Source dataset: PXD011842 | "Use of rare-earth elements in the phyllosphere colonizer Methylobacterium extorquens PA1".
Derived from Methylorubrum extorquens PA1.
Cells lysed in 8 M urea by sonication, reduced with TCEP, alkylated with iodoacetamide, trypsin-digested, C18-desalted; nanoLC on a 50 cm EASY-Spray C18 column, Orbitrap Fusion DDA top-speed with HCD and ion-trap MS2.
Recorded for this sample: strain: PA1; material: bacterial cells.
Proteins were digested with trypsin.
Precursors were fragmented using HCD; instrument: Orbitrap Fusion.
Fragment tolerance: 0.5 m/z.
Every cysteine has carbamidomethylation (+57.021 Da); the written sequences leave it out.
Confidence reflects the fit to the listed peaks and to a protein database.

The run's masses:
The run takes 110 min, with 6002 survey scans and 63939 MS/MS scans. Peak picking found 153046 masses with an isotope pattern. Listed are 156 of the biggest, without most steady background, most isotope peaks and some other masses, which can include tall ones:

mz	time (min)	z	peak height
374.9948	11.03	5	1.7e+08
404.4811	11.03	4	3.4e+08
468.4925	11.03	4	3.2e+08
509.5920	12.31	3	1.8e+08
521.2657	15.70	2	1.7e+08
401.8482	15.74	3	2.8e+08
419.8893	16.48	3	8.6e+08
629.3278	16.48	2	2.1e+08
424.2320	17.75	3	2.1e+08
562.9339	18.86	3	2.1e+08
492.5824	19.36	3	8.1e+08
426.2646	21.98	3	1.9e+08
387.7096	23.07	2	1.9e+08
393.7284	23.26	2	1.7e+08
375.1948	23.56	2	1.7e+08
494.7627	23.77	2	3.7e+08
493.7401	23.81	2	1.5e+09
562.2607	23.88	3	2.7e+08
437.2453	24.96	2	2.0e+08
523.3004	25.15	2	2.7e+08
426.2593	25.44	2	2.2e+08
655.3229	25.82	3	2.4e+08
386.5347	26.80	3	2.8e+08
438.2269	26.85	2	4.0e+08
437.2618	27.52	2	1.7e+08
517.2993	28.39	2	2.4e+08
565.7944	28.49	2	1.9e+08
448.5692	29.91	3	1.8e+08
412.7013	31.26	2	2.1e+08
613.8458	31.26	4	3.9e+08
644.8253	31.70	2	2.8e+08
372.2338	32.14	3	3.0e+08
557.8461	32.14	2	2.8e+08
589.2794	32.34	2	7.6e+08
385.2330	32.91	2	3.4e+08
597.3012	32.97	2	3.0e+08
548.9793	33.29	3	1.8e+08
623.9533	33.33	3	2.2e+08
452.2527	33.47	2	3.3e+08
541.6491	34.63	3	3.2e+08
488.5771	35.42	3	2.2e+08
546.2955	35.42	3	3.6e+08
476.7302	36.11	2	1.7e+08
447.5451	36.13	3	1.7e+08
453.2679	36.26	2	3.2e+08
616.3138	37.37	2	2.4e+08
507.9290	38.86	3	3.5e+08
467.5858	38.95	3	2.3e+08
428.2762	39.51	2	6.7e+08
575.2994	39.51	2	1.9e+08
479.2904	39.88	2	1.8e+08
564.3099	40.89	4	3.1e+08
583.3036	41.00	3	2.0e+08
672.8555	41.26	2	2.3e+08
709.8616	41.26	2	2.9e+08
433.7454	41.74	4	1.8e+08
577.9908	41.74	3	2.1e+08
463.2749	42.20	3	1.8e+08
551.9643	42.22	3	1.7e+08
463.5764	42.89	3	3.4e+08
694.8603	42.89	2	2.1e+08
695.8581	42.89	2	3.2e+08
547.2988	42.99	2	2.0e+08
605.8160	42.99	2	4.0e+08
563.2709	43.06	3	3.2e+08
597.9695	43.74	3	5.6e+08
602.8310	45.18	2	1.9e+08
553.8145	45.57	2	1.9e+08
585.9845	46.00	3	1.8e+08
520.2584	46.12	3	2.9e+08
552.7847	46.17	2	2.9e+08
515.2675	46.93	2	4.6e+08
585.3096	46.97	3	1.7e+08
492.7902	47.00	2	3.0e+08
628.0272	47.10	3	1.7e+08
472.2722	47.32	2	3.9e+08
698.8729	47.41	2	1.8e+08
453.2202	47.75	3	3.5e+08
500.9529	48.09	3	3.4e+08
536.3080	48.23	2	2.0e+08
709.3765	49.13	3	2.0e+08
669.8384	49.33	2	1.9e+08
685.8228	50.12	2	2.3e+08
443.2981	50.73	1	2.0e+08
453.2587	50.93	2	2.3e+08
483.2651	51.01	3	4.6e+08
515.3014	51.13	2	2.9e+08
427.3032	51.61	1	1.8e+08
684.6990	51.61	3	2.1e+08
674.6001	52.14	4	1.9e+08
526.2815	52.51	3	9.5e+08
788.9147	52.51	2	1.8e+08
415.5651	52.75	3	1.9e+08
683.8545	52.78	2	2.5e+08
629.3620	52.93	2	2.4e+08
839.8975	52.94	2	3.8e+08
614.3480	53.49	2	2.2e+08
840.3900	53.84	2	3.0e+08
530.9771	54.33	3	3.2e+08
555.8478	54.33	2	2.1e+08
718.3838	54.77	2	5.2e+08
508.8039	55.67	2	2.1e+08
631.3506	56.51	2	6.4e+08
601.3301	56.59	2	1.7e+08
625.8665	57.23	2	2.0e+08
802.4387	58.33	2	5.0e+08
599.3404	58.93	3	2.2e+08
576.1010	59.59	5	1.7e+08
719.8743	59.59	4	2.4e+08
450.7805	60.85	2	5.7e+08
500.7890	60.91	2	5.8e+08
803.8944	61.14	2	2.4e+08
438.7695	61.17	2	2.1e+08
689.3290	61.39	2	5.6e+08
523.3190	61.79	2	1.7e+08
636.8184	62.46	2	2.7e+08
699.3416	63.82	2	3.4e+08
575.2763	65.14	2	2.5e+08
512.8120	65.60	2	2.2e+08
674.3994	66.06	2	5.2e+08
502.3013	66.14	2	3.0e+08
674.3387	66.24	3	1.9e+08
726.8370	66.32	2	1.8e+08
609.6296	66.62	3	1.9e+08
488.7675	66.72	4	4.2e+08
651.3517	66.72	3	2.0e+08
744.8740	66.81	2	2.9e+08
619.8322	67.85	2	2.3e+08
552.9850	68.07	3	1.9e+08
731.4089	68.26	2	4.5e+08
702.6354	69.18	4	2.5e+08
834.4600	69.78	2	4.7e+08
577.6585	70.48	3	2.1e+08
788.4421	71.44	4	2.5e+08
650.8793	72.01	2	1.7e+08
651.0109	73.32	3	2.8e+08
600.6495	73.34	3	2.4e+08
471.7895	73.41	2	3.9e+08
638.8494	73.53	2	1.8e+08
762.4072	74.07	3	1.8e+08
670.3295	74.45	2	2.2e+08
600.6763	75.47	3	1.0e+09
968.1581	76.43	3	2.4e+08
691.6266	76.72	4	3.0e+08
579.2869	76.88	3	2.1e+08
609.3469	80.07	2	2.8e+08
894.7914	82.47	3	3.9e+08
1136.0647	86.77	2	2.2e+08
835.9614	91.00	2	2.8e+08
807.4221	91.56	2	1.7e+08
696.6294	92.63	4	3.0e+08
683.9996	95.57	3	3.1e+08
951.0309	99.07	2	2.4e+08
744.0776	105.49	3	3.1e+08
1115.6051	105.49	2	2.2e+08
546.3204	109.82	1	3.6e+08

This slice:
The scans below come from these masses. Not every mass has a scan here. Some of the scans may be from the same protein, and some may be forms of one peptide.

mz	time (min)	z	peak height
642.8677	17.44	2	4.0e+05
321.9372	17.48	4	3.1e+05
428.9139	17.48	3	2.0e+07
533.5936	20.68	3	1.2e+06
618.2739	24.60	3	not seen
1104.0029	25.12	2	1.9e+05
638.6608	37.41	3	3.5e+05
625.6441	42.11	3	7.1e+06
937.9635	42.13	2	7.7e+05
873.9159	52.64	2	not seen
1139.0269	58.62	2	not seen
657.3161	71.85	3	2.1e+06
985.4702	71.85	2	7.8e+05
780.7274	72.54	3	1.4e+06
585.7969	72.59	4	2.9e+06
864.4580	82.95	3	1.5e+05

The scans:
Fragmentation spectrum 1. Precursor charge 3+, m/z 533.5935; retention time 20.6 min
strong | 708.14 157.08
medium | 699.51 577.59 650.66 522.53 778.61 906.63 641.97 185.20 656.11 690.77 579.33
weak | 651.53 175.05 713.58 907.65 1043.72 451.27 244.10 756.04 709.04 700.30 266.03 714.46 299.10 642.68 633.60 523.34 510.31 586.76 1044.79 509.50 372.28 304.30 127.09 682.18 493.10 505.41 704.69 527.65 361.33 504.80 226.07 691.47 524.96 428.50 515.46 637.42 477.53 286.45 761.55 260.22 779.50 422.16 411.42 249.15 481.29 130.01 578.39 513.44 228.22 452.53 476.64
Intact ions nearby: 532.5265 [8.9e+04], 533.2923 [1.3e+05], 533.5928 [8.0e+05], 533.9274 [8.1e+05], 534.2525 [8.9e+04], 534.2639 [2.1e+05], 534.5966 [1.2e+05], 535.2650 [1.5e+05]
Interpretation: ALNEQHQQAQFER (prob. 99%)
Source protein: Probable ATP-binding protein YbiT (BK022_03250, A0A1S1PCQ2, Methylorubrum extorquens)
Fragment matches: a(2) or y(1)-18 = 157.08, y(1) = 175.05, b(2) = 185.20, y(2) = 304.30, y(3) = 451.27, y(8)^2 = 522.53, y(9)-18^2 = 577.59, y(4) = 579.33, y(10)-18^2 = 641.97, y(5) or y(10)^2 = 650.66, y(11)^2 = 708.14, y(6) = 778.61, y(6) M+1 = 779.50, y(7) = 906.63, y(7) M+1 = 907.65, y(8) = 1043.72, y(8) M+1 = 1044.79

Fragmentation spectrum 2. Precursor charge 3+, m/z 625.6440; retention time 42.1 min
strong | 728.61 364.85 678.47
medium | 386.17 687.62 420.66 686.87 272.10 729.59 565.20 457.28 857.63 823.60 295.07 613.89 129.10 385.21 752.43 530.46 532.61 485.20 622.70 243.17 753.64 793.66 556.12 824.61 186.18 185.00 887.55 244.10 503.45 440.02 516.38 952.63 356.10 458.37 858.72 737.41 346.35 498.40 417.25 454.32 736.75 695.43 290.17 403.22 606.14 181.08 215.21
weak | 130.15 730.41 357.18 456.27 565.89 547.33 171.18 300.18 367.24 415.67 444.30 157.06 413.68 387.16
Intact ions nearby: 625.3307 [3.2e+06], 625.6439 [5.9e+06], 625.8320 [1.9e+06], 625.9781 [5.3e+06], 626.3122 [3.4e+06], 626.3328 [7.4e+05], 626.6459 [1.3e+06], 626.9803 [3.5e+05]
Interpretation: ECNVEDTGLEPTIAAKK (prob. 99%)
Source protein: Photosystem reaction center subunit H (BK022_23265, A0A1S1P1D8, Methylorubrum extorquens)
Fragment matches: b(2)-18 = 272.10, b(2) = 290.17, y(3) = 346.35, y(7)^2 = 364.85, b(3)-18 = 386.17, y(4) = 417.25, b(4) = 503.45, y(5) = 530.46, y(12)^2 or b(11)^2 = 622.70, y(13)^2 = 686.87, y(7) = 728.61, y(7) M+1 = 729.59, y(14)^2 = 736.75, y(15)^2 = 793.66, y(8) = 857.63, y(8) M+1 = 858.72

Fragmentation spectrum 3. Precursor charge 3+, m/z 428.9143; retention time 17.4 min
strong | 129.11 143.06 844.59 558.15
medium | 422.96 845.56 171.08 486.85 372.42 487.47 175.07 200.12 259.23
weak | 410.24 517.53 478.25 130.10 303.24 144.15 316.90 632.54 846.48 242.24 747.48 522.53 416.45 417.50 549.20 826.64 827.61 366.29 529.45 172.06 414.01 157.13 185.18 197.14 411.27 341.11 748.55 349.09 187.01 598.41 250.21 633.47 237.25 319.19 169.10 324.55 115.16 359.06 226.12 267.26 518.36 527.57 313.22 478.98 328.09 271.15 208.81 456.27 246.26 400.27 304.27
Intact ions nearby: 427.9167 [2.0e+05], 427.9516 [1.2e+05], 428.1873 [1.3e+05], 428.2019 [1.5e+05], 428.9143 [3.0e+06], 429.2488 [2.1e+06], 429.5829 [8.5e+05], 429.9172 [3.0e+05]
Interpretation: GLAAKPDDTIKR (prob. 99%)
Source protein: Photosystem reaction center subunit H (BK022_23265, A0A1S1P1D8, Methylorubrum extorquens)
Fragment matches: a(2) = 143.06, b(2) = 171.08, y(1) = 175.07, b(3) = 242.24, y(4)^2 = 259.23, y(2) = 303.24, b(4) = 313.22, y(5)^2 = 316.90, y(10)^3 = 372.42, y(11)^3 = 410.24, y(3) = 416.45, y(7)^2 = 422.96, y(8)^2 = 486.85, y(4) = 517.53, y(4) M+1 = 518.36, y(9)^2 = 522.53, y(10)^2 = 558.15, y(5) = 632.54, y(5) M+1 = 633.47, y(6) = 747.48, y(6) M+1 = 748.55, y(7) = 844.59, y(7) M+1 = 845.56

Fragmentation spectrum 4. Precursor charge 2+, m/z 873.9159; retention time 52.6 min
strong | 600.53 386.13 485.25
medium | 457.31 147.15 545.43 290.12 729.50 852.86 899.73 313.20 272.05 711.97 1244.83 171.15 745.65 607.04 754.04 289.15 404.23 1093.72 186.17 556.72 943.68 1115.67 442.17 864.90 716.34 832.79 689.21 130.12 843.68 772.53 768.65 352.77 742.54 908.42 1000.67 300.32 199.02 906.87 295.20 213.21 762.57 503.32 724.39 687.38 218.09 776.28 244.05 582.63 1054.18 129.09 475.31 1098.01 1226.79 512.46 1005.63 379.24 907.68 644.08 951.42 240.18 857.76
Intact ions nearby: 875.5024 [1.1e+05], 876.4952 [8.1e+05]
Compared with scan 2, the neutral mass is about 128.09 Da lighter. Recurring here: scan 2's b(2). Shifted by that mass: that scan's y(3) to 218.09 (y(2) here), y(4) to 289.15 (y(3) here), y(7) to 600.53 (y(6) here), y(8) to 729.50 (y(7) here).
Interpretation: ECNVEDTGLEPTIAAK (prob. 99%)
Source protein: Photosystem reaction center subunit H (BK022_23265, A0A1S1P1D8, Methylorubrum extorquens)
Fragment matches: y(1)-17 = 130.12, y(1) = 147.15, y(2) = 218.09, y(3) = 289.15, b(2) = 290.12, b(3)-18 = 386.13, b(3) = 404.23, a(4) = 475.31, b(4)-18 = 485.25, b(4) or y(5) = 503.32, y(6) = 600.53, y(7) = 729.50, prec-18^2 = 864.90, y(9) = 899.73, y(10) = 1000.67, y(11) = 1115.67, y(12) = 1244.83

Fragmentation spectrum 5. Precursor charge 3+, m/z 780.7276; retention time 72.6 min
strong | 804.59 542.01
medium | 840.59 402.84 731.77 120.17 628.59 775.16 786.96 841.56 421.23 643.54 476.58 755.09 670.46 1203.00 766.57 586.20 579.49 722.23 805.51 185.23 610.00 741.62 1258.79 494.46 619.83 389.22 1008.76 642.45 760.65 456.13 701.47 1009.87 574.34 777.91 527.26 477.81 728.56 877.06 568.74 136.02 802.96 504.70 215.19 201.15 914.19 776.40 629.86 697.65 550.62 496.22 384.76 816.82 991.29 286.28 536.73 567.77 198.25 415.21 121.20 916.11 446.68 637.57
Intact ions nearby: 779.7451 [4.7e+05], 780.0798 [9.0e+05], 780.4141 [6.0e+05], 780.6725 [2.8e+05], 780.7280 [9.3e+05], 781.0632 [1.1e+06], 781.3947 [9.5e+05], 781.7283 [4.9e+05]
Interpretation: TLRDAAIVLESYGFPDECKR (prob. 90%)
Source protein: Photosystem reaction center subunit H (BK022_23265, A0A1S1P1D8, Methylorubrum extorquens)
Fragment matches: imm. F = 120.17, b(2) = 215.19, y(6)^2 = 402.84, b(8)^2 = 421.23, y(7)^2 = 476.58, b(10)^2 = 542.01, b(6) = 628.59, y(10)^2 = 629.86, b(7) = 741.62, prec-18^3 = 775.16, y(6) = 804.59, y(6) M+1 = 805.51, b(8) = 840.59, b(8) M+1 = 841.56, y(8) = 1008.76, y(10) = 1258.79

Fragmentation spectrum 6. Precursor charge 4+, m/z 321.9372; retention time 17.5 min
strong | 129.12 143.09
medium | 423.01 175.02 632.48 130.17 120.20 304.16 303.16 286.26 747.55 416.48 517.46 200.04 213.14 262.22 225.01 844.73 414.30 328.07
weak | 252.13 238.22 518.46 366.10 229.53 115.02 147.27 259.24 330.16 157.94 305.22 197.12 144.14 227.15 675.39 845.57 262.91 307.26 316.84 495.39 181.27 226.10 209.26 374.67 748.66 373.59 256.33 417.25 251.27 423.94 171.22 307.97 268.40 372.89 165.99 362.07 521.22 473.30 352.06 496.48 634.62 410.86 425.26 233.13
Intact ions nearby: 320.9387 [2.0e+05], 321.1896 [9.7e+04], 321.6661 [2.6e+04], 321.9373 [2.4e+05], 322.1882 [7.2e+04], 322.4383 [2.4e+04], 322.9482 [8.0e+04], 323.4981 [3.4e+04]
The same neutral mass as scan 3, in a different charge state and at about the same time. Shared peaks include that scan's y(1), y(2), y(3), y(4), y(5), y(6), y(7) and y(7)^2.
Interpretation: GLAAKPDDTIKR (prob. 99%)
Source protein: Photosystem reaction center subunit H (BK022_23265, A0A1S1P1D8, Methylorubrum extorquens)
Fragment matches: a(2) = 143.09, b(2) = 171.22, y(1) = 175.02, y(2)-17 = 286.26, y(2) = 303.16, y(3) = 416.48, y(7)^2 = 423.01, y(4) = 517.46, y(5) = 632.48, y(6) = 747.55, y(6) M+1 = 748.66, y(7) = 844.73, y(7) M+1 = 845.57

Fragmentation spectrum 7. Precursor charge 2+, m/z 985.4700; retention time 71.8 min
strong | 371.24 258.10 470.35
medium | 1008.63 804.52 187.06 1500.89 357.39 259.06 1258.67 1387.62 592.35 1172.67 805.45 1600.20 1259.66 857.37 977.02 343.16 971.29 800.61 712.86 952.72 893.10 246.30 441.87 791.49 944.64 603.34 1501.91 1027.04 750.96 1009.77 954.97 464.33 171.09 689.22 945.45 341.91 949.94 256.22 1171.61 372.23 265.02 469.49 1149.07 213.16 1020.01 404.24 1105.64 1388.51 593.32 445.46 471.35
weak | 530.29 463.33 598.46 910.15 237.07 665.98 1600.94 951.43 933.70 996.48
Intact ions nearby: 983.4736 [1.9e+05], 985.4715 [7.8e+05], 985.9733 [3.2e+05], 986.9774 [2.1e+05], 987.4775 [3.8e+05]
Relative to scan 5, this peptide measures about 370.24 Da lighter. Shared peaks include scan 5's y(6), y(8) and y(10). Moved by the same mass: that scan's b(6) to 258.10 (b(3) here), b(7) to 371.24 (b(4) here), b(8) to 470.35 (b(5) here).
Interpretation: DAAIVLESYGFPDECKR (prob. 99%)
Source protein: Photosystem reaction center subunit H (BK022_23265, A0A1S1P1D8, Methylorubrum extorquens)
Fragment matches: b(2) = 187.06, b(3) = 258.10, a(4) = 343.16, b(4) = 371.24, b(4) M+1 = 372.23, y(3)-18 = 445.46, y(3) = 463.33, b(5) = 470.35, b(5) M+1 = 471.35, y(4) = 592.35, y(4) M+1 = 593.32, y(12)^2 = 750.96, y(13)^2 = 800.61, y(6) = 804.52, y(6) M+1 = 805.45, b(9)-18 = 944.64, y(7) = 951.43, y(8) = 1008.63, y(8) M+1 = 1009.77, y(9) = 1171.61, y(10) = 1258.67, y(10) M+1 = 1259.66, y(11) = 1387.62, y(11) M+1 = 1388.51, y(12) = 1500.89, y(12) M+1 = 1501.91

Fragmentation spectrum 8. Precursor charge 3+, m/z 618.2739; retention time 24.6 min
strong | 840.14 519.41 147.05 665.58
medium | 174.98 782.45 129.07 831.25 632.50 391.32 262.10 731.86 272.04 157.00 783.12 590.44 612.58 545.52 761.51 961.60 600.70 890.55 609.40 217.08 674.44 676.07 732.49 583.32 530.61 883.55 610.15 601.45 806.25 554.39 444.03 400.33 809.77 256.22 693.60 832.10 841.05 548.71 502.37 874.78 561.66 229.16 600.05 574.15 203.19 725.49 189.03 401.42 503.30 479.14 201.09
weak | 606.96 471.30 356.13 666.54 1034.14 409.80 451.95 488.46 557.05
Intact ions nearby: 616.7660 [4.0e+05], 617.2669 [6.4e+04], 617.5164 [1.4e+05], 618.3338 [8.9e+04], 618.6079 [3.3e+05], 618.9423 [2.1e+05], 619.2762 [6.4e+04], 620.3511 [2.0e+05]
Interpretation: SSDTDEEKAEEIQESR (prob. 99%)
Source protein: Photosystem reaction center subunit H (BK022_23265, A0A1S1P1D8, Methylorubrum extorquens)
Fragment matches: a(2) = 147.05, y(2) or a(3) = 262.10, y(3) = 391.32, y(4)-17 = 502.37, y(4) = 519.41, y(9)^2 = 545.52, y(10)^2 = 610.15, prec-18^3 = 612.58, y(5) = 632.50, y(11)-18^2 = 665.58, y(11)^2 = 674.44, y(12)^2 or b(13)^2 = 731.86, y(6) = 761.51, y(13)^2 = 782.45, y(14)^2 or b(15)^2 = 840.14, y(15)^2 = 883.55, y(7) = 890.55, y(8) = 961.60

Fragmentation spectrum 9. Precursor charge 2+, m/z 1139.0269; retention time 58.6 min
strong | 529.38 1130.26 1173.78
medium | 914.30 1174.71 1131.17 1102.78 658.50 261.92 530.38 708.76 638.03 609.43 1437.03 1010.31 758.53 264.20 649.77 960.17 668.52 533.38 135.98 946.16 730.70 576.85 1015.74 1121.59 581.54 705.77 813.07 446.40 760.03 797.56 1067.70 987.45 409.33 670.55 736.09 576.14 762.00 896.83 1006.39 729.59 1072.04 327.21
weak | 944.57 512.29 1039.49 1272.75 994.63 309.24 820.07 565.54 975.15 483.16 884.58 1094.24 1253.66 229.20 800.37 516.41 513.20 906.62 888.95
Interpretation: QYGGGYSEYVASTGQEAPGLRS (prob. 90%)
Source protein: Probable ATP-binding protein YbiT (BK022_03250, A0A1S1PCQ2, Methylorubrum extorquens)
Fragment matches: imm. Y = 135.98, a(2) = 264.20, b(5)-17 = 446.40, y(5)-17 = 512.29, y(5) = 529.38, y(5) M+1 = 530.38, b(6)-17 = 609.43, y(7) = 729.59, y(9) = 914.30, b(9)-18 = 987.45, y(10) = 1015.74, y(11) = 1102.78, prec-18^2 = 1130.26, y(12) = 1173.78, y(12) M+1 = 1174.71, y(13) = 1272.75

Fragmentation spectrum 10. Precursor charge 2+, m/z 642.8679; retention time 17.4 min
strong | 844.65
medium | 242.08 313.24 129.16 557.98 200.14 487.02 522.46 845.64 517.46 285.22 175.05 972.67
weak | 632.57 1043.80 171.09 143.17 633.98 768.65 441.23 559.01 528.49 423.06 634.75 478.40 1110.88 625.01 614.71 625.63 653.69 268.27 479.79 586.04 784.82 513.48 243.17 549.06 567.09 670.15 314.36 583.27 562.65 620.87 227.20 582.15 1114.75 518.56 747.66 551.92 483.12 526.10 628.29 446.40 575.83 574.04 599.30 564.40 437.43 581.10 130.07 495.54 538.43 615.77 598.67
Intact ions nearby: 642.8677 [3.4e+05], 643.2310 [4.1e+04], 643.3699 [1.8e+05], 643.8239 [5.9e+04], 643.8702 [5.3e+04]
The same neutral mass as scan 3, in a different charge state and at about the same time. Recurring here: that scan's y(4), y(5), y(6), y(7), y(7)^2, y(8)^2, y(9)^2 and y(10)^2.
Interpretation: GLAAKPDDTIKR (prob. 99%)
Source protein: Photosystem reaction center subunit H (BK022_23265, A0A1S1P1D8, Methylorubrum extorquens)
Fragment matches: a(2) = 143.17, b(2) = 171.09, y(1) = 175.05, b(3) = 242.08, a(4) or y(2)-18 = 285.22, b(4) = 313.24, y(7)^2 = 423.06, b(5) = 441.23, y(8)^2 = 487.02, y(4) = 517.46, y(4) M+1 = 518.56, y(9)^2 = 522.46, b(6) = 538.43, y(10)^2 = 557.98, y(5) = 632.57, prec-18^2 = 633.98, y(6) = 747.66, b(8) = 768.65, y(7) = 844.65, y(7) M+1 = 845.64, y(8) = 972.67, y(9) = 1043.80, b(11) = 1110.88, y(10) = 1114.75

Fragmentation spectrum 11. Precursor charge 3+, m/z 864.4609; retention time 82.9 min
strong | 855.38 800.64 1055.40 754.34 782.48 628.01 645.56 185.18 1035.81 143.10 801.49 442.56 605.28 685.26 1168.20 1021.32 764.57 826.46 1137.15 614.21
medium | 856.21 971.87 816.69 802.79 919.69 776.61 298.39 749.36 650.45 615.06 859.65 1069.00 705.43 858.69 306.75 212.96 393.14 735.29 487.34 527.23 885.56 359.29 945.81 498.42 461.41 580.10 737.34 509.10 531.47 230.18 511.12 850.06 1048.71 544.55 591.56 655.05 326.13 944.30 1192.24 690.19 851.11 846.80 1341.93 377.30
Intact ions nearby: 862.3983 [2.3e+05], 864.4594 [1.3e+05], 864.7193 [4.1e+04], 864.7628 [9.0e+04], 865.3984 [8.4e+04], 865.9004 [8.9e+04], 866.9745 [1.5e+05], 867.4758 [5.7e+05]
Interpretation: none found

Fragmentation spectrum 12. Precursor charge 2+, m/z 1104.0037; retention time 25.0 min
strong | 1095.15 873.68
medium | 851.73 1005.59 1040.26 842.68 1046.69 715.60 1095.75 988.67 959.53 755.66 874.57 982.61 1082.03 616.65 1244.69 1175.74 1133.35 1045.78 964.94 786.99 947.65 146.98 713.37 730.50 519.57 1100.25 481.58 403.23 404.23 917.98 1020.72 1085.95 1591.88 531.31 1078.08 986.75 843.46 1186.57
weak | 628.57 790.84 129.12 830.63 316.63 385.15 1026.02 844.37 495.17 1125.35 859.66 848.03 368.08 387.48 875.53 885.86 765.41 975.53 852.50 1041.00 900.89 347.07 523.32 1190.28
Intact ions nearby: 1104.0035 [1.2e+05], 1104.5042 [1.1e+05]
Against scan 8, this peptide measures about 354.19 Da heavier. Shifted by that mass, divided by the ion's charge: scan 8's y(4) to 873.68 (y(7) here), y(5) to 986.75 (y(8) here), y(7) to 1244.69 (y(10) here), y(10)^2 to 786.99 (y(13)^2 here), y(11)^2 to 851.73 (y(14)^2 here).
Interpretation: SSDTDEEKAEEIQESREPK (prob. 95%)
Source protein: Photosystem reaction center subunit H (BK022_23265, A0A1S1P1D8, Methylorubrum extorquens)
Fragment matches: y(1)-18 = 129.12, y(5) = 616.65, y(13)^2 = 786.99, y(14)^2 = 851.73, y(7) = 873.68, y(16)^2 = 959.53, b(17)^2 = 982.61, y(8) = 986.75, prec-18^2 = 1095.15, y(10) = 1244.69, b(14) = 1591.88

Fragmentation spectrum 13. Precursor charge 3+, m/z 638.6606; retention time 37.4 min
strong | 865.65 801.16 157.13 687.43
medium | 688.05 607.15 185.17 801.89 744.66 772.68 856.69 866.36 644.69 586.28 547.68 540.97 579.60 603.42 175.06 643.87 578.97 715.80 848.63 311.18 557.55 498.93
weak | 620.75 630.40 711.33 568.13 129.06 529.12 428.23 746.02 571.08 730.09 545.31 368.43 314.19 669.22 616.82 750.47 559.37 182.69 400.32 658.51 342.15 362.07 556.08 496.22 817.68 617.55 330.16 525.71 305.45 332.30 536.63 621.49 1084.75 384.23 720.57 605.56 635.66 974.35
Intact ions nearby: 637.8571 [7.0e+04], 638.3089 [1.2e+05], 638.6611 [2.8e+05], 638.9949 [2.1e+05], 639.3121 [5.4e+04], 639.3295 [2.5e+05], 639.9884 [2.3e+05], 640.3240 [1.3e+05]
Interpretation: AIEGGISETPSGLNEQRR (prob. 99%)
Source protein: Response regulator (KEC54_07835, A0AAX3WM29, Methylorubrum extorquens)
Fragment matches: a(2) = 157.13, y(1) = 175.06, b(2) = 185.17, b(5) = 428.23, y(9)^2 = 529.12, y(10)^2 = 579.60, b(13)^2 = 607.15, y(11)^2 = 643.87, y(12)^2 = 687.43, y(14)^2 = 772.68, y(15)^2 = 801.16, y(16)^2 = 865.65

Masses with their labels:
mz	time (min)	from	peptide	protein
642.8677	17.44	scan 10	GLAAKPDDTIKR	Photosystem reaction center subunit H (A0A1S1P1D8)
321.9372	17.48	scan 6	GLAAKPDDTIKR	Photosystem reaction center subunit H (A0A1S1P1D8)
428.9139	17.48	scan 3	GLAAKPDDTIKR	Photosystem reaction center subunit H (A0A1S1P1D8)
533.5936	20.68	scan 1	ALNEQHQQAQFER	Probable ATP-binding protein YbiT (A0A1S1PCQ2)
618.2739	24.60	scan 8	SSDTDEEKAEEIQESR	Photosystem reaction center subunit H (A0A1S1P1D8)
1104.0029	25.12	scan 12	SSDTDEEKAEEIQESREPK	Photosystem reaction center subunit H (A0A1S1P1D8)
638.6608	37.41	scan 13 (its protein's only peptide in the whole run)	AIEGGISETPSGLNEQRR	Response regulator (A0AAX3WM29) (rests on one peptide)
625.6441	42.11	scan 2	ECNVEDTGLEPTIAAKK	Photosystem reaction center subunit H (A0A1S1P1D8)
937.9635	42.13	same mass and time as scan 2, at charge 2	ECNVEDTGLEPTIAAKK	Photosystem reaction center subunit H (A0A1S1P1D8)
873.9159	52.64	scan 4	ECNVEDTGLEPTIAAK	Photosystem reaction center subunit H (A0A1S1P1D8)
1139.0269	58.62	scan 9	QYGGGYSEYVASTGQEAPGLRS	Probable ATP-binding protein YbiT (A0A1S1PCQ2)
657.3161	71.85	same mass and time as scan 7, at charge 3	DAAIVLESYGFPDECKR	Photosystem reaction center subunit H (A0A1S1P1D8)
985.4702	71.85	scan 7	DAAIVLESYGFPDECKR	Photosystem reaction center subunit H (A0A1S1P1D8)
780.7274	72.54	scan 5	TLRDAAIVLESYGFPDECKR	Photosystem reaction center subunit H (A0A1S1P1D8)
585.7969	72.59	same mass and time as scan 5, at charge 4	TLRDAAIVLESYGFPDECKR	Photosystem reaction center subunit H (A0A1S1P1D8)
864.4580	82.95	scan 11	unlabelled	-

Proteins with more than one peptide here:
- Scans 1 and 9: 2 peptides of Probable ATP-binding protein YbiT (BK022_03250, A0A1S1PCQ2, Methylorubrum extorquens). These scans cover residues 251-263 and 519-540 of its 540 residues.
- Scans 2, 3, 4, 5, 6, 7, 8, 10 and 12: 7 peptides of Photosystem reaction center subunit H (BK022_23265, A0A1S1P1D8, Methylorubrum extorquens). These scans cover residues 21-37, 53-72 and 79-109 of its 119 residues.